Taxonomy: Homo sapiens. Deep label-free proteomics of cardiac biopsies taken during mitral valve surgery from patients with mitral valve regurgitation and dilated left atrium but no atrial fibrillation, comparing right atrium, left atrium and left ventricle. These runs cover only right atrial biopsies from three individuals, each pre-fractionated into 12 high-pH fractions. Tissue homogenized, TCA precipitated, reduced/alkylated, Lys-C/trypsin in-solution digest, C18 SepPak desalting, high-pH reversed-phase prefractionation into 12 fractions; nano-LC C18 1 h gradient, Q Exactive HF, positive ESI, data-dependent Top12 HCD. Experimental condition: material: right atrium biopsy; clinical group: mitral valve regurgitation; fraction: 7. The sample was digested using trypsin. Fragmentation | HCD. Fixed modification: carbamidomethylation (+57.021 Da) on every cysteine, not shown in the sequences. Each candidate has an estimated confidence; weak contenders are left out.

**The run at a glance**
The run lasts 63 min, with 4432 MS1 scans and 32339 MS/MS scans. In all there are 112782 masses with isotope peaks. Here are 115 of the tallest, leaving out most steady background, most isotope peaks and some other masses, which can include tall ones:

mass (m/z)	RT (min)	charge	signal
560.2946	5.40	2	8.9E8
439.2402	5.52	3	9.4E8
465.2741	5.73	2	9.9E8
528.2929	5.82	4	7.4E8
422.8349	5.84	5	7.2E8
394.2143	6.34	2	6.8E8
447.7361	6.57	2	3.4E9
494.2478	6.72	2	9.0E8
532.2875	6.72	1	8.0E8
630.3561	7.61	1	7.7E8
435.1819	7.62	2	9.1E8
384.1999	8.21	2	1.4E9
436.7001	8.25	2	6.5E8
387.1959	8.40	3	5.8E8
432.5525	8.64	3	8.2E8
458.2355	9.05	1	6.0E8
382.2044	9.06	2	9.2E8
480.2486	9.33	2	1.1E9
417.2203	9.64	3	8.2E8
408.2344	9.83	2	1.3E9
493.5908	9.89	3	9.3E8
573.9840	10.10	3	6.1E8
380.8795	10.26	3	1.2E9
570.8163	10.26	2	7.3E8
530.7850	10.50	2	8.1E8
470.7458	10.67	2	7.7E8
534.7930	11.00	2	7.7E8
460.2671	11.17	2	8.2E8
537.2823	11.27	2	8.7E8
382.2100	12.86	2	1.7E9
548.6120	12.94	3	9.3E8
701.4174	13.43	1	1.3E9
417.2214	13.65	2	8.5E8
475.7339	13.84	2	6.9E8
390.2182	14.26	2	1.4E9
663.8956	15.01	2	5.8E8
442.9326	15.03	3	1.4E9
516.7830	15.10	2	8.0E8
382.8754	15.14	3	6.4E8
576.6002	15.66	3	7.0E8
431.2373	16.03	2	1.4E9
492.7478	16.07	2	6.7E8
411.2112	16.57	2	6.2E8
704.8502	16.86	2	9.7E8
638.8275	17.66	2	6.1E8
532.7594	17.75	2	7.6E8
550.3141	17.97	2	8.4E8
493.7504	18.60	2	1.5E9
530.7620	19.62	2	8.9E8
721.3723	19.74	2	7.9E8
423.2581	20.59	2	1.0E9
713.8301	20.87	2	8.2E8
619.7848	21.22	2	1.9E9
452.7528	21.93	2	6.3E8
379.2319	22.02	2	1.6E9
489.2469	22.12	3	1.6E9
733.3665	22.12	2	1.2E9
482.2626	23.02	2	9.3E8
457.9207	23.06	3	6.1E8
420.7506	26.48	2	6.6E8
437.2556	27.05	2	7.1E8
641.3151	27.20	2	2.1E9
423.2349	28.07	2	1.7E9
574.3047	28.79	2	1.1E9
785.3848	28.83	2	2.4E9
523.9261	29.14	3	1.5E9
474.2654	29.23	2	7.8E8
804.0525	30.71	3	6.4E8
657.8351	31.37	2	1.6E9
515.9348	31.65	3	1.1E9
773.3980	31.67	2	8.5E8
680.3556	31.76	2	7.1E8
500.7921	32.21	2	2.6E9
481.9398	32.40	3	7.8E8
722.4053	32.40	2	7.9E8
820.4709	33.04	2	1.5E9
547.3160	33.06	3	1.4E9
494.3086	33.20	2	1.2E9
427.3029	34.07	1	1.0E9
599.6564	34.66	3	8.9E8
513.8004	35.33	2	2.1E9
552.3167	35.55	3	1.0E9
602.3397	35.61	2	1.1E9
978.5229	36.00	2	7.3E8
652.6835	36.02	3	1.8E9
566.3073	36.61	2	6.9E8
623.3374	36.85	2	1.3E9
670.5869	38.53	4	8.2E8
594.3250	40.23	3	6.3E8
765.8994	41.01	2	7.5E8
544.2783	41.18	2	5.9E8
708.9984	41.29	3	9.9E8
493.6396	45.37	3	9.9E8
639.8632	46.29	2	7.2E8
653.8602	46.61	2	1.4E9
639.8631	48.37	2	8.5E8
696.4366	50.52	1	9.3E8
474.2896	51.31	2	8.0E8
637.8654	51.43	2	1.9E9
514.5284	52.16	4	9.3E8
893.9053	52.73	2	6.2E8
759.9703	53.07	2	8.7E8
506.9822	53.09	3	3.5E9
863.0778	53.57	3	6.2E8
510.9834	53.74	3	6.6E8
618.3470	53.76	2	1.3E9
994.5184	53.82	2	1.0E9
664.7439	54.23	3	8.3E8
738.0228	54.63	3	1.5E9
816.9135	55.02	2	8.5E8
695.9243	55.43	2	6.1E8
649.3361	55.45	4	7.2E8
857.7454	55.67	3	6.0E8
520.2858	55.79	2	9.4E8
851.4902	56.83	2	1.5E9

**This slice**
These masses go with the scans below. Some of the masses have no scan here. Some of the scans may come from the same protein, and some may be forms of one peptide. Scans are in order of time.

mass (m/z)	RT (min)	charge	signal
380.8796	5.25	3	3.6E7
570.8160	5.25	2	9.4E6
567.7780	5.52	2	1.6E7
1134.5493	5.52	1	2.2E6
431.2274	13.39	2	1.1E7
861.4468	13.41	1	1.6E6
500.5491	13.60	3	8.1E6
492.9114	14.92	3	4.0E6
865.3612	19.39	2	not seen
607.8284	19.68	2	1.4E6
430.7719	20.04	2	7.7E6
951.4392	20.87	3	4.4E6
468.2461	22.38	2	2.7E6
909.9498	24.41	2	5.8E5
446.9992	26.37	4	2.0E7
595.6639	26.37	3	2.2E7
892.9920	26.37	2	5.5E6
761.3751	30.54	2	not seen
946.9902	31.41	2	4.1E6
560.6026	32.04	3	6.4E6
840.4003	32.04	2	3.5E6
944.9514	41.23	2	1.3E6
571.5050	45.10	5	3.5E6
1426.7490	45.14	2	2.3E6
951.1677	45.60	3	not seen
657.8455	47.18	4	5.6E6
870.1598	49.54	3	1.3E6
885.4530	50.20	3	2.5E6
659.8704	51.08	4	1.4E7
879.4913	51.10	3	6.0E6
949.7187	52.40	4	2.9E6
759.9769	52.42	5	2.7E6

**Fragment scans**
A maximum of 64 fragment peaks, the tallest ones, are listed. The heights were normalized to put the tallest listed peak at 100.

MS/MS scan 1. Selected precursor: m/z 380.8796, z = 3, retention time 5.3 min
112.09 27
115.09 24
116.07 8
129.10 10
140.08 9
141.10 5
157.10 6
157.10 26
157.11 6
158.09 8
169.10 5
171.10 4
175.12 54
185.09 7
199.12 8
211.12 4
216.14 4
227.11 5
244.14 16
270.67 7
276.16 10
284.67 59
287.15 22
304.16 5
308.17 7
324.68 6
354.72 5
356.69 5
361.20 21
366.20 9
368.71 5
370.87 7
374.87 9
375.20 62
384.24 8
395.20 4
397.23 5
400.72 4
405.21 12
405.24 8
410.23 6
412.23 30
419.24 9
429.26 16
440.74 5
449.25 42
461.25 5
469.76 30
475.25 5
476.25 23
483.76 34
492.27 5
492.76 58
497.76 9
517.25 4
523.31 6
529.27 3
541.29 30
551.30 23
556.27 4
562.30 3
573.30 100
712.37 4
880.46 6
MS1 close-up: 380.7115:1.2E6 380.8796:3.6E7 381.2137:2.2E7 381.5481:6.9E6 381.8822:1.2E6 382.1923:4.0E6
Peaks accounted for: y1 +R at 175.12, y2 +E at 304.16, y3 +T at 405.21, y4 +A at 476.25, y5 +P at 573.30, y5^2 at 287.15, y7^2 +AR at 400.72, y8^2 +P at 449.25, y9^2 +S at 492.76, b2 +RS at 244.14, b3^2 +P at 171.10, b4 +A at 412.23, b5^2 +R at 284.67, b7^2 +PA at 368.71, b8^2 +T at 419.24, b9^2 +E at 483.76, y1-H2O at 157.11, y1-NH3 at 158.09, y5-NH3 at 556.27, y6-NH3 at 712.37, y6-NH3^2 at 356.69, y8-NH3 at 880.46, y8-NH3^2 at 440.74, b2-NH3 at 227.11, b4-NH3 at 395.20, b5-NH3 at 551.30, b5-NH3^2 at 276.16, b6-NH3^2 at 324.68, b8-H2O^2 at 410.23, b9-NH3^2 at 475.25, a2 at 216.14, a4 at 384.24, p-H2O^3 at 374.87, p-NH3^3 at 375.20, internal PA-CO at 141.10, internal SP-CO at 157.10, internal PA at 169.10, internal SP at 185.09, Imm-R-NH3 at 112.09
Match: RSPARPATER
Assignment confidence: secure
Lower-ranked matches: nothing close
Source protein: Junctophilin-2 (JPH2, Q9BR39)

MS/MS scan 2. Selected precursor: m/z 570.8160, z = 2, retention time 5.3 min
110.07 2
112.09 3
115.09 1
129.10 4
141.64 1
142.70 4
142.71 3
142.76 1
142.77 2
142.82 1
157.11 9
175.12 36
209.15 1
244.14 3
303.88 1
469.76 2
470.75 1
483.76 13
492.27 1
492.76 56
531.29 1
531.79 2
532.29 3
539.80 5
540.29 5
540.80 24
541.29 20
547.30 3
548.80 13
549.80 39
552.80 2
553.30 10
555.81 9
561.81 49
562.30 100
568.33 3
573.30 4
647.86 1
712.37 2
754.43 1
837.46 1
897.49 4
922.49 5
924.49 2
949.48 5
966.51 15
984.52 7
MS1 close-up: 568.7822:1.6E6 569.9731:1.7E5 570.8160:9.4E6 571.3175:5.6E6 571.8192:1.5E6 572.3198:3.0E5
Same neutral mass as scan 1, at another charge and at about the same time. Shared peaks include scan 1's b2, b9^2, y1, y5 and y9^2.
Peaks accounted for: y1 +R at 175.12, y5 at 573.30, y8 +PAR at 897.49, y9 +S at 984.52, y9^2 at 492.76, b2 +RS at 244.14, b5 +PAR at 568.33, b8 +PAT at 837.46, b9 +E at 966.51, b9^2 at 483.76, y1-H2O at 157.11, y6-NH3 at 712.37, b9-NH3 at 949.48, p-H2O^2 at 561.81, p-NH3^2 at 562.30, Imm-R-NH3 at 112.09
Match: RSPARPATER
Assignment confidence: secure
Lower-ranked matches: nothing close
Source protein: Junctophilin-2 (JPH2, Q9BR39)

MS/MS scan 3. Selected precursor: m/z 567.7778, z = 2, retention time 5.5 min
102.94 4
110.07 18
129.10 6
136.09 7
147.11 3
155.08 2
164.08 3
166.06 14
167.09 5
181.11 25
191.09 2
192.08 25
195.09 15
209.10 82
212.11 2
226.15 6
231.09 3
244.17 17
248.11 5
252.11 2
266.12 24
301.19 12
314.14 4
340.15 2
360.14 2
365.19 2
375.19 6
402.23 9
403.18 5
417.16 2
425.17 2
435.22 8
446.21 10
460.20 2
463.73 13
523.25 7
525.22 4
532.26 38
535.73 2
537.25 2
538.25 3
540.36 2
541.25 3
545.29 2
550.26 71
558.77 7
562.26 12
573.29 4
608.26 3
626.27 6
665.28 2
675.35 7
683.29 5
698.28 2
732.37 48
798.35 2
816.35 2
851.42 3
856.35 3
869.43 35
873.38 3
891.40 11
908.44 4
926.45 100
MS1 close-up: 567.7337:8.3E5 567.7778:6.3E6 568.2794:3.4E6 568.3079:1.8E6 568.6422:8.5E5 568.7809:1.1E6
Peaks accounted for: y1 +K at 147.11, y2 +P at 244.17, y3 +G at 301.19, y4 +T at 402.23, y5 +C at 562.26, y6 +L at 675.35, y7 +G at 732.37, y8 +H at 869.43, y8^2 at 435.22, y9 +G at 926.45, y9^2 at 463.73, y10^2 +H at 532.26, b2 +AH at 209.10, b3 +G at 266.12, b4 +H at 403.18, b5 +G at 460.20, b6 +L at 573.29, y1-H2O at 129.10, y2-H2O at 226.15, y8-H2O at 851.42, y9-H2O at 908.44, y10-H2O^2 at 523.25, b2-H2O at 191.09, b3-H2O at 248.11, b8-H2O at 816.35, b9-H2O at 873.38, a2 at 181.11, a4 at 375.19, a6 at 545.29, p-H2O^2 at 558.77, internal GP at 155.08, internal HG-CO at 167.09, internal HG at 195.09, internal GHG at 252.11, internal GHGL at 365.19, Imm-H at 110.07
Match: AHGHGLCTGPK
Assignment confidence: probable
Lower-ranked matches: nothing close
Source protein: Junctophilin-2 (JPH2, Q9BR39) (or a close relative)

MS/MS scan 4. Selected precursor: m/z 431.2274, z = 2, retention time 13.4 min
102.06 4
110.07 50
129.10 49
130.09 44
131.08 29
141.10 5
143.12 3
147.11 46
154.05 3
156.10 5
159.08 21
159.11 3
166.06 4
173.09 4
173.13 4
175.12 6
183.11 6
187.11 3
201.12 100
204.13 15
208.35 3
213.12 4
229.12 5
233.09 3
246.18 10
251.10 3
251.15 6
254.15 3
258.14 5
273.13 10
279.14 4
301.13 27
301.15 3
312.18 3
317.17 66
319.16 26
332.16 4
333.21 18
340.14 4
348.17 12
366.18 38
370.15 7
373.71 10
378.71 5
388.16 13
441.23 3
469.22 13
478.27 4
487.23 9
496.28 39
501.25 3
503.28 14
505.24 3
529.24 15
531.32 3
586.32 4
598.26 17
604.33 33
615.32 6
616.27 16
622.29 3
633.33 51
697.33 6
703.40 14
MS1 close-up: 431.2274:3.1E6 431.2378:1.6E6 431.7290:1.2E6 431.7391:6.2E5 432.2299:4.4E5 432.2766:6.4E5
Peaks accounted for: y1 +K at 147.11, y2 +V at 246.18, y3 +S at 333.21, y4 +Y at 496.28, y5 +H at 633.33, y5^2 at 317.17, y6^2 +I at 373.71, b2 +DI at 229.12, b3 +H at 366.18, b4 +Y at 529.24, b5 +S at 616.27, y1-H2O at 129.10, y1-NH3 at 130.09, y4-H2O at 478.27, y5-H2O at 615.32, b3-H2O at 348.17, b5-H2O at 598.26, b6-H2O at 697.33, a2 at 201.12, a4 at 501.25, internal SV-CO at 159.11, internal SV at 187.11, internal YS-H2O at 233.09, internal YS at 251.10, internal IH at 251.15, internal HY-CO at 273.13, internal HY at 301.13, internal HYS-H2O at 370.15, internal HYS at 388.16, internal HYSV at 487.23, Imm-H at 110.07
Match: DIHYSVK
Assignment confidence: secure
Lower-ranked matches: nothing close
Source protein: Ribosome maturation protein SBDS (SBDS, Q9Y3A5)

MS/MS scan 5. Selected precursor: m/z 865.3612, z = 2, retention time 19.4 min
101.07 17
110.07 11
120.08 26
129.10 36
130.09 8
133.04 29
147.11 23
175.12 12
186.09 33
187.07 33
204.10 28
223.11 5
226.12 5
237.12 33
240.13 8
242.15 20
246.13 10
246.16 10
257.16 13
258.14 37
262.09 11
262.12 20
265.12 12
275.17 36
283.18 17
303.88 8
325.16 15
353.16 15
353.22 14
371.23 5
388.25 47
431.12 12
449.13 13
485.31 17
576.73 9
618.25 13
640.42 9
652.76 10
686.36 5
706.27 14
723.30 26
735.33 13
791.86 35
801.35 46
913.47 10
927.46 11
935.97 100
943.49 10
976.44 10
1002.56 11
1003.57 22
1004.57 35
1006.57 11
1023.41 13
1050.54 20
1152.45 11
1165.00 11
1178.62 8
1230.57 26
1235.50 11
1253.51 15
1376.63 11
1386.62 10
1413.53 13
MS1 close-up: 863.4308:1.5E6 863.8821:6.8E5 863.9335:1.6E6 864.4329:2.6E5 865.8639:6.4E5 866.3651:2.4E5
Peaks accounted for: y2 +QG at 204.10, b2 +FN at 262.12, b6 at 735.33, b8 +CQ at 1023.41, b9 +E at 1152.45, b9^2 at 576.73, b10 +T at 1253.51, b11 +C at 1413.53, y2-H2O at 186.09, y2-NH3 at 187.07, b10-H2O at 1235.50, b10-H2O^2 at 618.25, Imm-Q at 101.07, Imm-F at 120.08, Imm-C(cam) at 133.04
Match: FNSEKECQETCIQG
Assignment confidence: secure
Lower-ranked matches: nothing close
Source protein: Collagen alpha-1(XXVIII) chain (COL28A1, Q2UY09)

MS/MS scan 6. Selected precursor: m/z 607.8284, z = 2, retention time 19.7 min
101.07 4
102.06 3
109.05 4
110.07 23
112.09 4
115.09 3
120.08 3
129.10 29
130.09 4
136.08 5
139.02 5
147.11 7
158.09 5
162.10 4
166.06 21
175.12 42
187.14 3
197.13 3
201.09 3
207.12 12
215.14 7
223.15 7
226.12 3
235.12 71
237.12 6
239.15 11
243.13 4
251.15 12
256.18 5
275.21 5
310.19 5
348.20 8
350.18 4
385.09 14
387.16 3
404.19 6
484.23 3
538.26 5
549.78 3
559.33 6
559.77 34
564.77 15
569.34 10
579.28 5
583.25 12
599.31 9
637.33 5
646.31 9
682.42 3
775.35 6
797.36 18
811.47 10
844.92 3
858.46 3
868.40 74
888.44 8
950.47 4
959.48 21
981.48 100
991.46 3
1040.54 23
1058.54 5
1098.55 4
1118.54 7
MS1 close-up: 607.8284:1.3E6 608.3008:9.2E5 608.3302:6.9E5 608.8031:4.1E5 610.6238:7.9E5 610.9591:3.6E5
Peaks accounted for: y1 +R at 175.12, y3 +ND at 404.19, y5 +LE at 646.31, y6 +E at 775.35, y7 +L at 888.44, y8 +A at 959.48, b2 +VR at 256.18, b5 +ALE at 569.34, b6 +L at 682.42, b7 +E at 811.47, b9 +ND at 1040.54, y1-NH3 at 158.09, y3-NH3 at 387.16, y9-NH3 at 1098.55, y9-NH3^2 at 549.78, b2-NH3 at 239.15, b3-NH3 at 310.19, p-NH3^2 at 599.31, Imm-E at 102.06, Imm-R-NH3 at 112.09
Match: VRALELENDR
Assignment confidence: secure
Lower-ranked matches: nothing close
Source protein: Lamin-B2 (LMNB2, Q03252)

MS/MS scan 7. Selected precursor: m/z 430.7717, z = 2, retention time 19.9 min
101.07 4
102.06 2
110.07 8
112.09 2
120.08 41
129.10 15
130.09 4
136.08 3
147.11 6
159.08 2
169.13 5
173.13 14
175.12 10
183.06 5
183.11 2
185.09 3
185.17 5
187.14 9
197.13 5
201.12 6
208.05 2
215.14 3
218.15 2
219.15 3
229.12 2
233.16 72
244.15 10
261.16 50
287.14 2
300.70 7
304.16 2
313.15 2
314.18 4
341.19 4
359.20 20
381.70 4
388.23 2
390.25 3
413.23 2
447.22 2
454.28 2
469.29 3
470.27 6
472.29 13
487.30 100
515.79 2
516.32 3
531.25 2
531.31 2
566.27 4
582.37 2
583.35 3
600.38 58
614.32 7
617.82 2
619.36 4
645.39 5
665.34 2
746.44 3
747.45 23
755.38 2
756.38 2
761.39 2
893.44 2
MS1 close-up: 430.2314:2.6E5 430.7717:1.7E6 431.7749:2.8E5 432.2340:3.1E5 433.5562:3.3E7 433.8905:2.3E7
Peaks accounted for: y1 +K at 147.11, y4 +RSP at 487.30, y4^2 at 244.15, y5 +I at 600.38, y5^2 at 300.70, y6 +F at 747.45, b2 +IF at 261.16, y1-H2O at 129.10, y1-NH3 at 130.09, y4-H2O at 469.29, y4-NH3 at 470.27, y5-H2O at 582.37, y5-NH3 at 583.35, a2 at 233.16, internal SP at 185.09, internal RSP at 341.19, internal IRSP at 454.28, Imm-R-NH3 at 112.09, Imm-F at 120.08
Match: IFIRSPK
Assignment confidence: favoured
Lower-ranked matches: nothing close
Source protein: Unconventional myosin-Ia (MYO1A, Q9UBC5), if the peptide is right

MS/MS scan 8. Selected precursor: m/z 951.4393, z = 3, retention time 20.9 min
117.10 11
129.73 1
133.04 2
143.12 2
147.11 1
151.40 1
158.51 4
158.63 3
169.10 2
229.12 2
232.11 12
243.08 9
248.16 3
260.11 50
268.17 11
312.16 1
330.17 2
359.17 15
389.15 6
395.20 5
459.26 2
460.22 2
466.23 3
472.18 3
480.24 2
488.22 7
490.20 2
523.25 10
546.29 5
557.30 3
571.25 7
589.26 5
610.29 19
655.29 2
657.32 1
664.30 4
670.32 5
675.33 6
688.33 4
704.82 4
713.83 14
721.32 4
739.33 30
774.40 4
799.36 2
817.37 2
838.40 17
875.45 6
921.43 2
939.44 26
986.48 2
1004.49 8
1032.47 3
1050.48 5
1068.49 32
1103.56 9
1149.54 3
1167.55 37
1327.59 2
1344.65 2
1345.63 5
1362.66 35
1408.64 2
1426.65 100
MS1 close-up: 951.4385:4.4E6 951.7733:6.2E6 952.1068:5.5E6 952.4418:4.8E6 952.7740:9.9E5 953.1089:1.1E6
Peaks accounted for: y5 at 610.29, y7 +DL at 838.40, y10 +SEL at 1167.55, b8 at 921.43, b9 +F at 1068.49, b12 +FNP at 1426.65, b12^2 at 713.83, y10-H2O at 1149.54, b9-CH4SO at 1004.49, b9-H2O at 1050.48, b12-CH4SO at 1362.66, b12-H2O at 1408.64, b12-H2O^2 at 704.82
Match: M[Oxidation]MTKKPGMFFNPEESELDLTYGNR at M+1
Assignment confidence: outside chance
Lower-ranked matches: MMTKKPGM[Oxidation]FFNPEESELDLTYGNR at M+1 - outside chance; MM[Oxidation]TKKPGMFFNPEESELDLTYGNR at M+1 - outside chance
Source protein: Glucose-6-phosphate 1-dehydrogenase (G6PD, P11413), if the peptide is right

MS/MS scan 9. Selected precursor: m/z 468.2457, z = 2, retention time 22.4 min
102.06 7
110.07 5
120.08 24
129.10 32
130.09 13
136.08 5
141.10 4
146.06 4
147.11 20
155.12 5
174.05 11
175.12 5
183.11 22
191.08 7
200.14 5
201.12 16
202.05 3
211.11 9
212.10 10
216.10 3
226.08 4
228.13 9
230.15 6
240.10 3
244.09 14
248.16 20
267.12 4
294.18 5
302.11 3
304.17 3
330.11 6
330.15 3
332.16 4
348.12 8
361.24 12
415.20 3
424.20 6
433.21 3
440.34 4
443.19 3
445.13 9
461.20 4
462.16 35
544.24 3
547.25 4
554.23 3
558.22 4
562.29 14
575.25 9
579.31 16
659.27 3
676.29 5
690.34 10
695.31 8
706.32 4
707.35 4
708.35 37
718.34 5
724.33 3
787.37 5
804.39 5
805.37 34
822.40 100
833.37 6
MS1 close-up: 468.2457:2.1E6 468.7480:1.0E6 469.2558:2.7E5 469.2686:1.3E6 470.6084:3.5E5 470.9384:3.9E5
Peaks accounted for: y1 +K at 147.11, y2 +T at 248.16, y3 +L at 361.24, y4 +W[Dioxidation] at 579.31, y5 +E at 708.35, y6 +N at 822.40, b2 +IN at 228.13, b4 +EW[Dioxidation] at 575.25, y1-H2O at 129.10, y1-NH3 at 130.09, y2-H2O at 230.15, y4-NH3 at 562.29, y5-H2O at 690.34, y6-H2O at 804.39, y6-NH3 at 805.37, b2-NH3 at 211.11, b4-NH3 at 558.22, a2 at 200.14, a4 at 547.25, internal NE-CO at 216.10, internal NE-H2O at 226.08, internal NE at 244.09, internal W[Dioxidation]L-CO at 304.17, internal EW[Dioxidation]-H2O at 330.11, internal W[Dioxidation]L at 332.16, internal EW[Dioxidation] at 348.12, internal W[Dioxidation]LT-H2O at 415.20, internal W[Dioxidation]LT at 433.21, internal EW[Dioxidation]L-H2O at 443.19, internal EW[Dioxidation]L at 461.20, internal NEW[Dioxidation] at 462.16, Imm-E at 102.06
Match: INEW[Dioxidation]LTK
Assignment confidence: probable
Lower-ranked matches: nothing close
Source protein: Caldesmon (CALD1, Q05682)

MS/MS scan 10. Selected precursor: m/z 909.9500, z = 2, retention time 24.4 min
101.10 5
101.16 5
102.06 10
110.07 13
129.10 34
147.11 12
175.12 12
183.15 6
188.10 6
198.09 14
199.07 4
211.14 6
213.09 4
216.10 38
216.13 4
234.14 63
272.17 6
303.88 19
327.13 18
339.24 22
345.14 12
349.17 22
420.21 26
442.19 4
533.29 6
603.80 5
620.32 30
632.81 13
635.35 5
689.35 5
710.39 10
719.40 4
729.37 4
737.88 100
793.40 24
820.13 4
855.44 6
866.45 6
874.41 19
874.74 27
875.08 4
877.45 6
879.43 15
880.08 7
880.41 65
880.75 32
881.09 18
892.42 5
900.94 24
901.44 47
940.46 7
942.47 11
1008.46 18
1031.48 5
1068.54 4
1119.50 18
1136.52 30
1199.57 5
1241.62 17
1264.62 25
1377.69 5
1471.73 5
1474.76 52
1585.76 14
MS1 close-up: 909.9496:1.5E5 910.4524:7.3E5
Peaks accounted for: y1 +K at 147.11, y2 +S at 234.14, y3 +D at 349.17, y4 +A at 420.21, y5 +L at 533.29, y6 +S at 620.32, y7 +V at 719.40, y8 +C at 879.43, y9 +E at 1008.46, y10 +Q at 1136.52, y11 +K at 1264.62, y11^2 at 632.81, y12 +L at 1377.69, y12^2 at 689.35, y13 +P at 1474.76, y13^2 at 737.88, b2 +NT at 216.10, b3 +E at 345.14, b4 +P at 442.19, b10 at 1199.57, b14 at 1585.76, y1-H2O at 129.10, y2-H2O at 216.13, y10-NH3 at 1119.50, y13-NH3^2 at 729.37, y14-H2O^2 at 793.40, b2-H2O at 198.09, b2-NH3 at 199.07, b3-H2O at 327.13, a2 at 188.10, p-H2O^2 at 900.94, p-NH3^2 at 901.44, internal PL-CO at 183.15, internal PL at 211.14, internal PLK at 339.24, Imm-E at 102.06
Match: NTEPLKQECVSLADSK
Assignment confidence: secure
Lower-ranked matches: nothing close
Source protein: E3 ubiquitin-protein ligase DTX3L (DTX3L, Q8TDB6)

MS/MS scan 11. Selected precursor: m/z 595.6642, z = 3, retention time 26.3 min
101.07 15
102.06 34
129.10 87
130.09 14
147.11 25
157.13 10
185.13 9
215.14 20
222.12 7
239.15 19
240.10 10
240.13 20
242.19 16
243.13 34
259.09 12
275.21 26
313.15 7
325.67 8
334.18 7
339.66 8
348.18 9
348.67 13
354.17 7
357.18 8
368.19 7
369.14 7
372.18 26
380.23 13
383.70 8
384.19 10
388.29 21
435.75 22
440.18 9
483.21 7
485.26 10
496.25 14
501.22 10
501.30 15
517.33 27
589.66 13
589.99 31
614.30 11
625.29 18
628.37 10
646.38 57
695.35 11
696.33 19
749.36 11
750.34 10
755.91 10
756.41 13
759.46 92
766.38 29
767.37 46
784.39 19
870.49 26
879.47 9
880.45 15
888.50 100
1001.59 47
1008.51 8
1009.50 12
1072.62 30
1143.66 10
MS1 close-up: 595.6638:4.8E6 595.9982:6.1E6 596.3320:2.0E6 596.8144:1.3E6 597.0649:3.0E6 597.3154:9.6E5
Peaks accounted for: y1 +K at 147.11, y2 +K at 275.21, y3 +L at 388.29, y4 +E at 517.33, y5 +E at 646.38, y6 +L at 759.46, y6^2 at 380.23, y7 +E at 888.50, y8 +L at 1001.59, y8^2 at 501.30, y9 +A at 1072.62, y10 +A at 1143.66, b6^2 at 357.18, b7 +A at 784.39, y1-H2O at 129.10, y1-NH3 at 130.09, y5-H2O at 628.37, y7-H2O at 870.49, y7-H2O^2 at 435.75, y13-H2O^2 at 755.91, b2-H2O at 239.15, b2-NH3 at 240.13, b3-NH3 at 368.19, b4-NH3 at 496.25, b5-NH3 at 625.29, b5-NH3^2 at 313.15, b6-H2O at 695.35, b6-NH3 at 696.33, b6-H2O^2 at 348.18, b6-NH3^2 at 348.67, b7-H2O at 766.38, b7-NH3 at 767.37, b7-H2O^2 at 383.70, b7-NH3^2 at 384.19, b8-H2O at 879.47, b8-NH3 at 880.45, b9-H2O at 1008.51, b9-NH3 at 1009.50, a1 at 101.07, p-H2O^3 at 589.66, p-NH3^3 at 589.99, internal AL-CO at 157.13, internal AL at 185.13, internal LE-CO at 215.14, internal LK at 242.19, internal LE at 243.13, internal EE at 259.09, internal ELE-H2O at 354.17, internal ELE at 372.18, internal LELE at 485.26, internal ELEE at 501.22, Imm-E at 102.06, y13-H2O^2 isotope at 756.41
Match: QKQQEAALELEELKK
Assignment confidence: secure
Lower-ranked matches: nothing close
Source protein: Caldesmon (CALD1, Q05682)

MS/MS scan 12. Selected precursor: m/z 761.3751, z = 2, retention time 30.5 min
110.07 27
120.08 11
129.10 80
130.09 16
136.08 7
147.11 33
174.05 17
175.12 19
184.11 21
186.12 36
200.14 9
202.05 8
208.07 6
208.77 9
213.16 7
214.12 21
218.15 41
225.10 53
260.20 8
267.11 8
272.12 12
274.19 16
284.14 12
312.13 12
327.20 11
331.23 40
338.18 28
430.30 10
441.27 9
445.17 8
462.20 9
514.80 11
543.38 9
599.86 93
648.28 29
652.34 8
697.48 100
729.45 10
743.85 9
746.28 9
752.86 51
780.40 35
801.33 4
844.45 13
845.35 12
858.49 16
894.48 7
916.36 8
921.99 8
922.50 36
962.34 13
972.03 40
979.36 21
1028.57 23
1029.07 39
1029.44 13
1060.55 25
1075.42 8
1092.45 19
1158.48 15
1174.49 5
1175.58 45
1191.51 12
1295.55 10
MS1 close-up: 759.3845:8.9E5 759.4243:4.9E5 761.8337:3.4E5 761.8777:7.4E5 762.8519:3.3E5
Peaks accounted for: y1 +K at 147.11, y2 +A at 218.15, y3 +L at 331.23, y4 +V at 430.30, y5 +L at 543.38, y7 +AD at 729.45, y8 +E at 858.49, y10 +SD at 1060.55, y11 +D at 1175.58, y12^2 +K at 652.34, b3 +W[Dioxidation]KD at 462.20, b8 at 979.36, b9 +L at 1092.45, b10 +V at 1191.51, y1-H2O at 129.10, y1-NH3 at 130.09, y2-H2O at 200.14, b3-NH3 at 445.17, b8-NH3 at 962.34, b9-NH3 at 1075.42, b10-NH3 at 1174.49, p-NH3^2 at 752.86, internal DLVL at 441.27
Match: W[Dioxidation]KDSDEADLVLAK
Assignment confidence: probable
Lower-ranked matches: nothing close
Source protein: Chromobox protein homolog 3 (CBX3, Q13185)

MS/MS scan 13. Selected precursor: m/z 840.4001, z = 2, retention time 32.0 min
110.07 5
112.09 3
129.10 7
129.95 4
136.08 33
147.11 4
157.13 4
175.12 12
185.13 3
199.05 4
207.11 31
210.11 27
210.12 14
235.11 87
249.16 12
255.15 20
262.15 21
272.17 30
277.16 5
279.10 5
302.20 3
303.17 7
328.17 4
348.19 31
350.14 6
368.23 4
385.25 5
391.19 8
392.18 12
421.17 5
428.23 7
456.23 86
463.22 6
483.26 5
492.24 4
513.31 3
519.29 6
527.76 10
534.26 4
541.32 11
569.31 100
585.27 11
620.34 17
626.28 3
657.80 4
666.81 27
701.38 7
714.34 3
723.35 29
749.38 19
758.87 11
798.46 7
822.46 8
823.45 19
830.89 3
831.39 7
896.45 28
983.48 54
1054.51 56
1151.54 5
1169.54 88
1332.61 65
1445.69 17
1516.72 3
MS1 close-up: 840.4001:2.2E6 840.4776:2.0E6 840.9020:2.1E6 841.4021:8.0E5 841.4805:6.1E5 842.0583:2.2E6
Peaks accounted for: y1 +R at 175.12, y2 +S at 262.15, y3 +E at 391.19, y4 +K at 519.29, y5 +T at 620.34, y6 +E at 749.38, y7 +F at 896.45, y8 +S at 983.48, y8^2 at 492.24, y9 +A at 1054.51, y9^2 at 527.76, y10 +D at 1169.54, y10^2 at 585.27, y11 +Y at 1332.61, y11^2 at 666.81, y12 +L at 1445.69, y12^2 at 723.35, y13 +A at 1516.72, y13^2 at 758.87, b2 +YA at 235.11, b3 +L at 348.19, b5 +YD at 626.28, y10-H2O at 1151.54, y11-H2O^2 at 657.80, y12-H2O^2 at 714.34, a2 at 207.11, p-H2O^2 at 831.39, internal AL-CO at 157.13, internal AL at 185.13, internal LY-CO at 249.16, internal LY at 277.16, internal YD at 279.10, internal YDA at 350.14, internal LYD at 392.18, internal DASF at 421.17, internal ALYD at 463.22, Imm-R-NH3 at 112.09, Imm-Y at 136.08
Match: YALYDASFETKESR
Assignment confidence: secure
Lower-ranked matches: nothing close
Source protein: Destrin (DSTN, P60981)

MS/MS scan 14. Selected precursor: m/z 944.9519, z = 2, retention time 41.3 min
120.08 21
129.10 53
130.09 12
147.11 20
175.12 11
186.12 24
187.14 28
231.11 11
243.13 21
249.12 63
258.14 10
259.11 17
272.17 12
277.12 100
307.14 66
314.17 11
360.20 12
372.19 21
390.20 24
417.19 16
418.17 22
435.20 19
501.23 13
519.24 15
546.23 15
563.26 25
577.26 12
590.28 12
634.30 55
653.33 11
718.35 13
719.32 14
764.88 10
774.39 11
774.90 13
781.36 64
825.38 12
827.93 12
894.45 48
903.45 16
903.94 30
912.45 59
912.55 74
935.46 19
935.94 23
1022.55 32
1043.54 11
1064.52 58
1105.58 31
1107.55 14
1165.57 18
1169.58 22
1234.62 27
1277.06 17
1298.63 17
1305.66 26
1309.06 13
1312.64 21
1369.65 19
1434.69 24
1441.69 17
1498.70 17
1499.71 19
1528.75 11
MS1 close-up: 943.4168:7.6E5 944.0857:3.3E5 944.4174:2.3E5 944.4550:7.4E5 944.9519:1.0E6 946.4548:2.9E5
Peaks accounted for: y1 +K at 147.11, y2 +C at 307.14, y3 +Q at 435.20, y4 +Q at 563.26, y5 +A at 634.30, y6 +F at 781.36, y7 +L at 894.45, y8 +K at 1022.55, y9 +M[Oxidation] at 1169.58, y10 +E at 1298.63, y11 +A at 1369.65, y12 +E at 1498.70, b2 +EF at 277.12, b3 +I at 390.20, b4 +E at 519.24, b5 +A at 590.28, b6 +E at 719.32, b9 +M[Oxidation]KL at 1107.55, y1-H2O at 129.10, y1-NH3 at 130.09, y3-H2O at 417.19, y3-NH3 at 418.17, y4-NH3 at 546.23, y9-CH4SO at 1105.58, y10-CH4SO at 1234.62, y11-CH4SO at 1305.66, b2-H2O at 259.11, b3-H2O at 372.19, b4-H2O at 501.23, b9-CH4SO at 1043.54, b12-H2O^2 at 718.35, a2 at 249.12, p-CH4SO^2 at 912.45, p-NH3^2 at 935.94, internal IE at 243.13, internal IEA at 314.17, Imm-F at 120.08, y12 isotope at 1499.71
Match: EFIEAEM[Oxidation]KLFAQQCK at M+1
Assignment confidence: secure
Lower-ranked matches: nothing close
Source protein: NAD(P) transhydrogenase, mitochondrial (NNT, Q13423)

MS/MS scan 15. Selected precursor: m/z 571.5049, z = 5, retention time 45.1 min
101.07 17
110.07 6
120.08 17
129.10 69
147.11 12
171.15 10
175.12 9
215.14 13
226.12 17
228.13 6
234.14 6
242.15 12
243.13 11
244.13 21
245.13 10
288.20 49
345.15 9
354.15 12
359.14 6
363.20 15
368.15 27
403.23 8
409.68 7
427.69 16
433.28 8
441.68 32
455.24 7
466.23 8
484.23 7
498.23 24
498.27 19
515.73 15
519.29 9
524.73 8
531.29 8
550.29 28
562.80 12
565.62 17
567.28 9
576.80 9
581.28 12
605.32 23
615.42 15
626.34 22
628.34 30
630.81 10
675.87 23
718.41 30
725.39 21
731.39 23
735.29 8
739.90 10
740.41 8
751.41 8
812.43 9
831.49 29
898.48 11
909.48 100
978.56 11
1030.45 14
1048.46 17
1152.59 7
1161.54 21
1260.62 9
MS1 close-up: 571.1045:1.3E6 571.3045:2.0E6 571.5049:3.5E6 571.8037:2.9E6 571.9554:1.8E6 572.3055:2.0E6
Peaks accounted for: y1 +R at 175.12, y2 +L at 288.20, y3 +D at 403.23, y4 +Q at 531.29, y5 +P at 628.34, y6 +P at 725.39, y6^2 at 363.20, y7 +S at 812.43, y8 +P at 909.48, y8^2 at 455.24, y9^2 +K at 519.29, y10 +D at 1152.59, y10^2 at 576.80, y11^2 +V at 626.34, y12^2 +V at 675.87, y13^2 +Q at 739.90, y20^3 at 740.41, b2 +IE at 243.13, b9 at 1048.46, b9^2 at 524.73, b10 +L at 1161.54, b10^2 at 581.28, b11 +V at 1260.62, b11^2 at 630.81, y13-NH3^2 at 731.39, b9-H2O at 1030.45, b9-H2O^2 at 515.73, a2 at 215.14, internal PQ at 226.12, internal QV at 228.13, internal LQ at 242.15, internal DK at 244.13, Imm-Q at 101.07
Match: IENM[Oxidation]EDKATLVLQVVDKPSPPQDLR at M+2
Assignment confidence: secure
Lower-ranked matches: nothing close
Source protein: Myosin-binding protein C, cardiac-type (MYBPC3, Q14896)

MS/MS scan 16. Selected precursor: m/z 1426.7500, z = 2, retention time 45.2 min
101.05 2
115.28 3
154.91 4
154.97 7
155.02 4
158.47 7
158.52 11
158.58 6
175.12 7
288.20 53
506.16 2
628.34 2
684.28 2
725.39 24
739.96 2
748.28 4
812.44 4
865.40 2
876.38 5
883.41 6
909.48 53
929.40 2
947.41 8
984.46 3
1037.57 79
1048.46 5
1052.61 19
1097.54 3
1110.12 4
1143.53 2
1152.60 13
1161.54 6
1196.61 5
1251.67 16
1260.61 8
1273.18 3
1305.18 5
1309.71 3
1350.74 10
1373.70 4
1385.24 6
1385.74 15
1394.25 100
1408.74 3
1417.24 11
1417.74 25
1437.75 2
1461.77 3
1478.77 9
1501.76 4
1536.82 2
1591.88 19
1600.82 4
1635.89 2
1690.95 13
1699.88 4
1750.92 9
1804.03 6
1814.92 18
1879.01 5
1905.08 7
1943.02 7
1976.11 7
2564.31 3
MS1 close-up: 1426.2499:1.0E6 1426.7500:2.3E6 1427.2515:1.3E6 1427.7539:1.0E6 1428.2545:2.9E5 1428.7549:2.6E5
Peaks accounted for: y1 +R at 175.12, y2 +L at 288.20, y5 +PQD at 628.34, y6 +P at 725.39, y8 +PS at 909.48, y9 +K at 1037.57, y10 +D at 1152.60, y11 +V at 1251.67, y12 +V at 1350.74, y14 +LQ at 1591.88, y15 +V at 1690.95, y16 +L at 1804.03, y17 +T at 1905.08, y18 +A at 1976.11, y19^2 +K at 1052.61, y20^2 +D at 1110.12, y23^2 +NM[Oxidation]E at 1305.18, b6 at 748.28, b7 +K at 876.38, b8 +A at 947.41, b9 +T at 1048.46, b10 +L at 1161.54, b11 +V at 1260.61, b12 +L at 1373.70, b13 +Q at 1501.76, b14 +V at 1600.82, b15 +V at 1699.88, b16 +D at 1814.92, b17 +K at 1943.02, b23 at 2564.31, y13-NH3 at 1461.77, y23-CH4SO^2 at 1273.18, b6-CH4SO at 684.28, b8-CH4SO at 883.41, b8-H2O at 929.40, b9-CH4SO at 984.46, b10-CH4SO at 1097.54, b10-H2O at 1143.53, b11-CH4SO at 1196.61, b13-CH4SO at 1437.75, b14-CH4SO at 1536.82, b15-CH4SO at 1635.89, b16-CH4SO at 1750.92, b17-CH4SO at 1879.01, p-CH4SO^2 at 1394.25, p-H2O^2 at 1417.24, p-NH3^2 at 1417.74, internal NM[Oxidation]ED at 506.16
Match: IENM[Oxidation]EDKATLVLQVVDKPSPPQDLR at M+1
Assignment confidence: secure
Lower-ranked matches: nothing close
Source protein: Myosin-binding protein C, cardiac-type (MYBPC3, Q14896)

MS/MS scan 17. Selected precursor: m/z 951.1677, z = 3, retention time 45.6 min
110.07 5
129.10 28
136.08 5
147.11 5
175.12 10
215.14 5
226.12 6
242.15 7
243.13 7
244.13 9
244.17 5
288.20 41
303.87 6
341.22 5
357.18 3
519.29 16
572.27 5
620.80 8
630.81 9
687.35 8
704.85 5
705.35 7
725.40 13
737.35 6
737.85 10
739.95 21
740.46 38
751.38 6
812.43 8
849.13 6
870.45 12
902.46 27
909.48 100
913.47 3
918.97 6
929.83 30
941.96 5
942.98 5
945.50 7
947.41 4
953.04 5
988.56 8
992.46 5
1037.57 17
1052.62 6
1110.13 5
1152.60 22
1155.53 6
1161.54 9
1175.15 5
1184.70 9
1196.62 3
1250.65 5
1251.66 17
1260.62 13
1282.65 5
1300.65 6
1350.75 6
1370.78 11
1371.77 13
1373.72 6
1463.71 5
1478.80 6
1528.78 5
Peaks accounted for: y1 +R at 175.12, y2 +L at 288.20, y6 at 725.40, y7 +S at 812.43, y8 +P at 909.48, y9 +K at 1037.57, y9^2 at 519.29, y10 +D at 1152.60, y11 +V at 1251.66, y12 +V at 1350.75, y13 +Q at 1478.80, y17^2 at 953.04, y18^2 +A at 988.56, y19^2 +K at 1052.62, y20^2 +D at 1110.13, y23^3 +NM[Oxidation]E at 870.45, y24^3 +E at 913.47, b2 +IE at 243.13, b3 +N at 357.18, b8 at 947.41, b10 +TL at 1161.54, b11 +V at 1260.62, b11^2 at 630.81, b12^2 +L at 687.35, b13^2 +Q at 751.38, b23^2 at 1282.65, b10-H2O^2 at 572.27, b11-CH4SO at 1196.62, a2 at 215.14, p-CH4SO^3 at 929.83, p-NH3^3 at 945.50, internal PQ at 226.12, internal LQ at 242.15, internal DK at 244.13, internal VLQ at 341.22
Match: IENM[Oxidation]EDKATLVLQVVDKPSPPQDLR
Assignment confidence: secure
Lower-ranked matches: nothing close
Source protein: Myosin-binding protein C, cardiac-type (MYBPC3, Q14896)

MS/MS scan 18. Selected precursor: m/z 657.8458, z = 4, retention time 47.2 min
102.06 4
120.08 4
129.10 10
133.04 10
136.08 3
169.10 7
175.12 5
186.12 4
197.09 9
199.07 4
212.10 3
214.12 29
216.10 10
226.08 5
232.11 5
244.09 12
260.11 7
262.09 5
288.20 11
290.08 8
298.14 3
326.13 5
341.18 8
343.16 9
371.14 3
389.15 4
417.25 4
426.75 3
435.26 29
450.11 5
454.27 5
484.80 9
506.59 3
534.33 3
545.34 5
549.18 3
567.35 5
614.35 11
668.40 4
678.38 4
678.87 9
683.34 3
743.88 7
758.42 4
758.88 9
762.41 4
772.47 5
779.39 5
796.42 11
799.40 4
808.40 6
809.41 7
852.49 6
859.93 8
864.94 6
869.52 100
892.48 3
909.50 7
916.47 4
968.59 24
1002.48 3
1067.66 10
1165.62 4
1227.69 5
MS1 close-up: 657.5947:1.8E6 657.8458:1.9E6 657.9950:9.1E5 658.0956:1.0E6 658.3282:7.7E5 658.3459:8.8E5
Peaks accounted for: no assignments
Match: none found

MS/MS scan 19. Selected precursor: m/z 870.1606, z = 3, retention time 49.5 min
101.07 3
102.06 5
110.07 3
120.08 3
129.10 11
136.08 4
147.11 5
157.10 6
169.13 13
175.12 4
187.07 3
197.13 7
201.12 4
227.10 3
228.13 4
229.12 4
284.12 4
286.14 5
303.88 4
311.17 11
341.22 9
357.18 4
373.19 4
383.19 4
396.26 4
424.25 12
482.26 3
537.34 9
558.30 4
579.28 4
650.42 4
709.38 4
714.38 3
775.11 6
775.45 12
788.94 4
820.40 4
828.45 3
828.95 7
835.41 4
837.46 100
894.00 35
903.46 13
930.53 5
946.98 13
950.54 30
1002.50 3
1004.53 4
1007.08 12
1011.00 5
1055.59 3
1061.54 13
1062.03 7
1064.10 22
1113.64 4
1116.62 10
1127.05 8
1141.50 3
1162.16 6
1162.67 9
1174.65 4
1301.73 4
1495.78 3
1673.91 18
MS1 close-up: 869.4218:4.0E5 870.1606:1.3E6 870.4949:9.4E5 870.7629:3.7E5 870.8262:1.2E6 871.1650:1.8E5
Peaks accounted for: y1 +K at 147.11, y9 at 1116.62, y11 +GK at 1301.73, y13^2 +FQ at 788.94, y14 +P at 1673.91, y14^2 at 837.46, y15^2 +I at 894.00, y16^2 +L at 950.54, y17^2 +L at 1007.08, y18^2 +N at 1064.10, y19^2 +V at 1113.64, y20^2 +P at 1162.16, y20^3 at 775.11, b2 +VG at 157.10, b3 +E at 286.14, b4 +P at 383.19, b5 +V at 482.26, b7 +NL at 709.38, y14-H2O^2 at 828.45, y14-NH3^2 at 828.95, y18-NH3^2 at 1055.59, b6-NH3 at 579.28, a2 at 129.10, internal PV-CO at 169.13, internal GE at 187.07, internal PV at 197.13, internal VT at 201.12, internal EP at 227.10, internal NL at 228.13, internal GEP at 284.12, internal PVN at 311.17, internal NLL at 341.22, internal PFQ at 373.19, internal PVNL at 424.25, internal PVNLL at 537.34, internal PFQGK at 558.30, internal PVNLLI at 650.42, Imm-Q at 101.07, Imm-E at 102.06, Imm-F at 120.08, y20^3 isotope at 775.45, y20^2 isotope at 1162.67
Match: VGEPVNLLIPFQGKPRPQVTW[Trp->Kynurenin]TK
Assignment confidence: favoured
Lower-ranked matches: nothing close
Source protein: Myosin-binding protein C, cardiac-type (MYBPC3, Q14896), if the peptide is right

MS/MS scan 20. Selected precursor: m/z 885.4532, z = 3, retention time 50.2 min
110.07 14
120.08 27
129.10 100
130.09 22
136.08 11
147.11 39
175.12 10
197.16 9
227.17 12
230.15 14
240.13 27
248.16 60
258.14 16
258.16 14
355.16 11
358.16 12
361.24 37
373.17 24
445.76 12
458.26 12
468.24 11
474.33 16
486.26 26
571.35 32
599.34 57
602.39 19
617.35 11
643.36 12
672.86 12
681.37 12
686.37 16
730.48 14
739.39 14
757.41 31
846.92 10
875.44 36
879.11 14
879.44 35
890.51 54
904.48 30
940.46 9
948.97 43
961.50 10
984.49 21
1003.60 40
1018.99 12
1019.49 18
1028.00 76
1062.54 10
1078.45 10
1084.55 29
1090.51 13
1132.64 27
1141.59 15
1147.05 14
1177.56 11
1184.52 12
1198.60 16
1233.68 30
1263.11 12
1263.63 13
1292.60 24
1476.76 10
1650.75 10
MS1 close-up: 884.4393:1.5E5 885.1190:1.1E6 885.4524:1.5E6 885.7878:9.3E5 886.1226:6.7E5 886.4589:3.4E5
Peaks accounted for: y1 +K at 147.11, y2 +T at 248.16, y3 +L at 361.24, y4 +I at 474.33, y5 +Q at 602.39, y6 +K at 730.48, y7 +C at 890.51, y7^2 at 445.76, y8 +I at 1003.60, y9 +E at 1132.64, y10 +T at 1233.68, y10^2 at 617.35, y11^2 +Q at 681.37, y12 +D at 1476.76, y14^2 +TD at 846.92, y15^2 +G at 875.44, y16^2 +F at 948.97, y17^2 +A at 984.49, y18^2 +S at 1028.00, y19^2 +I at 1084.55, y21^2 +DL at 1198.60, y22^2 +E at 1263.11, b2 +KE at 258.14, b3 +D at 373.17, b4 +L at 486.26, b5 +I at 599.34, b6 +S at 686.37, b7 +A at 757.41, b8 +F at 904.48, b9 +G at 961.50, b10 +T at 1062.54, b11 +D at 1177.56, b12 +D at 1292.60, b15 +QTE at 1650.75, b19^2 at 1090.51, b20^2 +I at 1147.05, y1-H2O at 129.10, y1-NH3 at 130.09, y11-NH3^2 at 672.86, y16-NH3^2 at 940.46, y18-H2O^2 at 1018.99, y18-NH3^2 at 1019.49, b2-H2O at 240.13, b3-H2O at 355.16, b4-H2O at 468.24, b7-H2O at 739.39, a2 at 230.15, a4 at 458.26, a5 at 571.35, p-H2O^3 at 879.11, p-NH3^3 at 879.44, internal LI at 227.17, internal EDL at 358.16, Imm-F at 120.08
Match: KEDLISAFGTDDQTEICKQILTK at M+1
Assignment confidence: secure
Lower-ranked matches: nothing close
Source protein: Ribosome maturation protein SBDS (SBDS, Q9Y3A5)

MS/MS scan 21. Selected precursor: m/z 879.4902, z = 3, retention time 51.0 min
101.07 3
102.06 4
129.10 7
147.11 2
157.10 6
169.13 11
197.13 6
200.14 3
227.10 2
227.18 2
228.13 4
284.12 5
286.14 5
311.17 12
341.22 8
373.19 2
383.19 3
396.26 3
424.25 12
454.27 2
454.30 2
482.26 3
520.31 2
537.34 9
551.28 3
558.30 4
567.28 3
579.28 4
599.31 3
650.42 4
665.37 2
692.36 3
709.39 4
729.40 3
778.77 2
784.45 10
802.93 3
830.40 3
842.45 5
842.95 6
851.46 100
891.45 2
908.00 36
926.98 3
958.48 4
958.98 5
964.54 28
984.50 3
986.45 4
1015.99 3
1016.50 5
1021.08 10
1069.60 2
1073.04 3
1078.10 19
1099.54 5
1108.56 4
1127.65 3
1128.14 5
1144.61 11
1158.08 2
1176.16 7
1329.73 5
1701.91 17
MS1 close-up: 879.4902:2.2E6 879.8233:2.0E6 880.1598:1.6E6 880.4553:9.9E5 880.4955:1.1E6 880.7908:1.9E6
Peaks accounted for: y1 +K at 147.11, y4 +TW[Dioxidation]T at 567.28, y7 +PQV at 891.45, y9 +PR at 1144.61, y11 +GK at 1329.73, y11^2 at 665.37, y12^2 +Q at 729.40, y13^2 +F at 802.93, y14 +P at 1701.91, y14^2 at 851.46, y15^2 +I at 908.00, y16^2 +L at 964.54, y17^2 +L at 1021.08, y18^2 +N at 1078.10, y19^2 +V at 1127.65, y20^2 +P at 1176.16, y20^3 at 784.45, b2 +VG at 157.10, b3 +E at 286.14, b4 +P at 383.19, b5 +V at 482.26, b7 +NL at 709.39, y14-H2O^2 at 842.45, y14-NH3^2 at 842.95, y18-NH3^2 at 1069.60, b6-NH3 at 579.28, b7-NH3 at 692.36, a2 at 129.10, a5 at 454.27, internal PV-CO at 169.13, internal PV at 197.13, internal NL-CO at 200.14, internal EP at 227.10, internal LL at 227.18, internal NL at 228.13, internal GEP at 284.12, internal PVN at 311.17, internal NLL at 341.22, internal PFQ at 373.19, internal PVNL at 424.25, internal NLLI at 454.30, internal PVNLL at 537.34, internal PFQGK at 558.30, internal PVNLLI at 650.42, Imm-Q at 101.07, Imm-E at 102.06, y19^2 isotope at 1128.14
Match: VGEPVNLLIPFQGKPRPQVTW[Dioxidation]TK
Assignment confidence: probable
Lower-ranked matches: nothing close
Source protein: Myosin-binding protein C, cardiac-type (MYBPC3, Q14896)

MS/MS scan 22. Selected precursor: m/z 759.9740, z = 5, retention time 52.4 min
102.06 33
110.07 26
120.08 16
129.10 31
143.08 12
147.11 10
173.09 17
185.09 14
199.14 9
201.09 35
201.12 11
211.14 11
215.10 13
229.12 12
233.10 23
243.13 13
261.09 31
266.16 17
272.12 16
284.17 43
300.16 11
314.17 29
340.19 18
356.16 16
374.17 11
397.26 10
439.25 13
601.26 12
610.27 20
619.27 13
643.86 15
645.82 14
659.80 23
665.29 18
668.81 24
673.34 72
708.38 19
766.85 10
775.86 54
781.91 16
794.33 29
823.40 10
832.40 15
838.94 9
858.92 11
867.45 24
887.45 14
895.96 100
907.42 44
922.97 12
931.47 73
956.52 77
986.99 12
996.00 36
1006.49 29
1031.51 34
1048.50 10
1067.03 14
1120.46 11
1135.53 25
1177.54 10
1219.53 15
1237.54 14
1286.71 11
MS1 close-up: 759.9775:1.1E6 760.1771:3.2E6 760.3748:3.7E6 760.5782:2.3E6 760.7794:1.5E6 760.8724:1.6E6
Peaks accounted for: y1 +K at 147.11, y2 +H at 284.17, y3 +I at 397.26, y8 at 956.52, y11 +TTK at 1286.71, y11^2 at 643.86, y12^2 +E at 708.38, y13^2 +F at 781.91, y14^2 +N at 838.94, y15^2 +G at 867.45, y16^2 +G at 895.96, y17^2 +A at 931.47, y18^2 +E at 996.00, y19^2 +A at 1031.51, y20^2 +A at 1067.03, b2 +EM at 261.09, b3 +I at 374.17, b11 at 1237.54, b11^2 at 619.27, b12^2 +V at 668.81, b14^2 +VD at 775.86, b15^2 +L at 832.40, y1-H2O at 129.10, y2-H2O at 266.16, y16-NH3^2 at 887.45, y17-NH3^2 at 922.97, y18-H2O^2 at 986.99, b3-H2O at 356.16, b10-H2O at 1120.46, b11-H2O at 1219.53, b11-H2O^2 at 610.27, b12-H2O^2 at 659.80, b14-H2O^2 at 766.85, b15-H2O^2 at 823.40, a1 at 102.06, a2 at 233.10, internal AA at 143.08, internal AE-CO at 173.09, internal VV at 199.14, internal AE at 201.09, internal DL-CO at 201.12, internal VD at 215.10, internal DL at 229.12, internal IE at 243.13, internal AAE at 272.12, internal DLA at 300.16, internal VVD at 314.17, Imm-H at 110.07, Imm-F at 120.08
Match: EMIESM[Oxidation]KEGSVVVDLAAEAGGNFETTKPGELYIHK
Assignment confidence: secure
Lower-ranked matches: nothing close
Source protein: NAD(P) transhydrogenase, mitochondrial (NNT, Q13423)

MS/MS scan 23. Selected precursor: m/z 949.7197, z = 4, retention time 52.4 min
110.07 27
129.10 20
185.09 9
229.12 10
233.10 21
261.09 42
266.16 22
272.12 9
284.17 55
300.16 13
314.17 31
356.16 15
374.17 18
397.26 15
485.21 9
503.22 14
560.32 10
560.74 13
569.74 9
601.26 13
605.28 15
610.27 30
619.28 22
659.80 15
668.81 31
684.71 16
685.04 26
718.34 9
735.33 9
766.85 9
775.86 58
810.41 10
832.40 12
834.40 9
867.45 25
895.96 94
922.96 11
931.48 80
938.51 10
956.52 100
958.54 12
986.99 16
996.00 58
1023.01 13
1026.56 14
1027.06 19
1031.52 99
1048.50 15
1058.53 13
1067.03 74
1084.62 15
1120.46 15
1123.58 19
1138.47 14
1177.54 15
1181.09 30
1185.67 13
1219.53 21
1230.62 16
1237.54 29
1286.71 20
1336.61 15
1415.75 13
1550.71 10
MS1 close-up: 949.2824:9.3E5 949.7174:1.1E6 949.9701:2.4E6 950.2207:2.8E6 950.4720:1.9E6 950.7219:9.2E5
The same neutral mass as scan 22, in a different charge state and at about the same time. Recurring here: scan 22's y8, y11, y15^2, y16^2, y17^2, y18^2, y19^2 and y20^2.
Peaks accounted for: y2 +HK at 284.17, y3 +I at 397.26, y4 +Y at 560.32, y8 at 956.52, y9 +K at 1084.62, y10 +T at 1185.67, y11 +T at 1286.71, y12 +E at 1415.75, y15^2 +GNF at 867.45, y16^2 +G at 895.96, y17^2 +A at 931.48, y18^2 +E at 996.00, y19^2 +A at 1031.52, y20^2 +A at 1067.03, y21^2 +L at 1123.58, y22^2 +D at 1181.09, y23^2 +V at 1230.62, b2 +EM at 261.09, b3 +I at 374.17, b4 +E at 503.22, b10 at 1138.47, b10^2 at 569.74, b11 +V at 1237.54, b11^2 at 619.28, b12 +V at 1336.61, b12^2 at 668.81, b13^2 +V at 718.34, b14 +D at 1550.71, b14^2 at 775.86, b15^2 +L at 832.40, y1-H2O at 129.10, y2-H2O at 266.16, y8-H2O at 938.51, y17-NH3^2 at 922.96, y18-H2O^2 at 986.99, y19-NH3^2 at 1023.01, y20-NH3^2 at 1058.53, b3-H2O at 356.16, b4-H2O at 485.21, b10-H2O at 1120.46, b10-H2O^2 at 560.74, b11-H2O at 1219.53, b11-H2O^2 at 610.27, b12-H2O^2 at 659.80, b14-H2O^2 at 766.85, a2 at 233.10, internal DL at 229.12, internal AAE at 272.12, internal DLA at 300.16, internal VVD at 314.17, Imm-H at 110.07
Match: EMIESM[Oxidation]KEGSVVVDLAAEAGGNFETTKPGELYIHK
Assignment confidence: secure
Lower-ranked matches: nothing close
Source protein: NAD(P) transhydrogenase, mitochondrial (NNT, Q13423)

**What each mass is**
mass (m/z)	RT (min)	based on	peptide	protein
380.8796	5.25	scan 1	RSPARPATER	JPH2
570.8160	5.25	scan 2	RSPARPATER	JPH2
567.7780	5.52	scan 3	AHGHGLCTGPK	JPH2 (or a close relative)
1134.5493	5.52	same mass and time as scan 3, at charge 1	AHGHGLCTGPK	JPH2 (or a close relative)
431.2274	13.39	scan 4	DIHYSVK	SBDS
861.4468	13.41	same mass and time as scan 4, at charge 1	DIHYSVK	SBDS
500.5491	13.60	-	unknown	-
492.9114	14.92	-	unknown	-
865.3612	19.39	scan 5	FNSEKECQETCIQG	COL28A1
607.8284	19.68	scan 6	VRALELENDR	LMNB2
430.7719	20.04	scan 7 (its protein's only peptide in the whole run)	IFIRSPK (uncertain)	MYO1A, if the peptide is right (rests on one peptide)
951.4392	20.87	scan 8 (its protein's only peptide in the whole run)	M[Oxidation]MTKKPGMFFNPEESELDLTYGNR at M+1 (only a guess)	G6PD, if the peptide is right (rests on one peptide)
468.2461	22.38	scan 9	INEW[Dioxidation]LTK	CALD1
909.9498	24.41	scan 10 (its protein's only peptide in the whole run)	NTEPLKQECVSLADSK	DTX3L (rests on one peptide)
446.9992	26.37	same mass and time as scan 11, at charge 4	QKQQEAALELEELKK	CALD1
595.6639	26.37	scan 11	QKQQEAALELEELKK	CALD1
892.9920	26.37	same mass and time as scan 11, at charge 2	QKQQEAALELEELKK	CALD1
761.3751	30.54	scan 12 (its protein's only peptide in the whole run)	W[Dioxidation]KDSDEADLVLAK	CBX3 (rests on one peptide)
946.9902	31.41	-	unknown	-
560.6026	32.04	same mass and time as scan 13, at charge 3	YALYDASFETKESR	DSTN
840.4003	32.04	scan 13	YALYDASFETKESR	DSTN
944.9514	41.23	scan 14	EFIEAEM[Oxidation]KLFAQQCK at M+1	NNT
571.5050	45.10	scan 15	IENM[Oxidation]EDKATLVLQVVDKPSPPQDLR at M+2	MYBPC3
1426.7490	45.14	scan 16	IENM[Oxidation]EDKATLVLQVVDKPSPPQDLR at M+1	MYBPC3
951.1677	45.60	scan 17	IENM[Oxidation]EDKATLVLQVVDKPSPPQDLR	MYBPC3
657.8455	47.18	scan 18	unknown	-
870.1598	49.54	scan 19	VGEPVNLLIPFQGKPRPQVTW[Trp->Kynurenin]TK (uncertain)	MYBPC3, if the peptide is right
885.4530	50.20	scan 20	KEDLISAFGTDDQTEICKQILTK at M+1	SBDS
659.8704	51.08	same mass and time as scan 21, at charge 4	VGEPVNLLIPFQGKPRPQVTW[Dioxidation]TK	MYBPC3
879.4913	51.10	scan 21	VGEPVNLLIPFQGKPRPQVTW[Dioxidation]TK	MYBPC3
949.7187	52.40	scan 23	EMIESM[Oxidation]KEGSVVVDLAAEAGGNFETTKPGELYIHK	NNT
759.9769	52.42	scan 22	EMIESM[Oxidation]KEGSVVVDLAAEAGGNFETTKPGELYIHK	NNT

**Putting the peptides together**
- Scans 1, 2 and 3: 2 peptides of Junctophilin-2 (JPH2, Q9BR39). These scans cover residues 23-33 and 533-542 of its 696 residues. 1 of the peptides could also come from a close relative.
- Scans 4 and 20: 2 peptides of Ribosome maturation protein SBDS (SBDS, Q9Y3A5). These scans cover residues 68-90 and 139-145 of its 250 residues.
- Scans 9 and 11: 2 peptides of Caldesmon (CALD1, Q05682). These scans cover residues 556-570 and 746-752 of its 793 residues.
- Scans 14, 22 and 23: 2 peptides of NAD(P) transhydrogenase, mitochondrial (NNT, Q13423). These scans cover residues 295-309 and 332-366 of its 1086 residues.
- Scans 15, 16, 17 and 21: 2 peptides of Myosin-binding protein C, cardiac-type (MYBPC3, Q14896). These scans cover residues 987-1009 and 1049-1073 of its 1274 residues. Scan 19 may belong here too.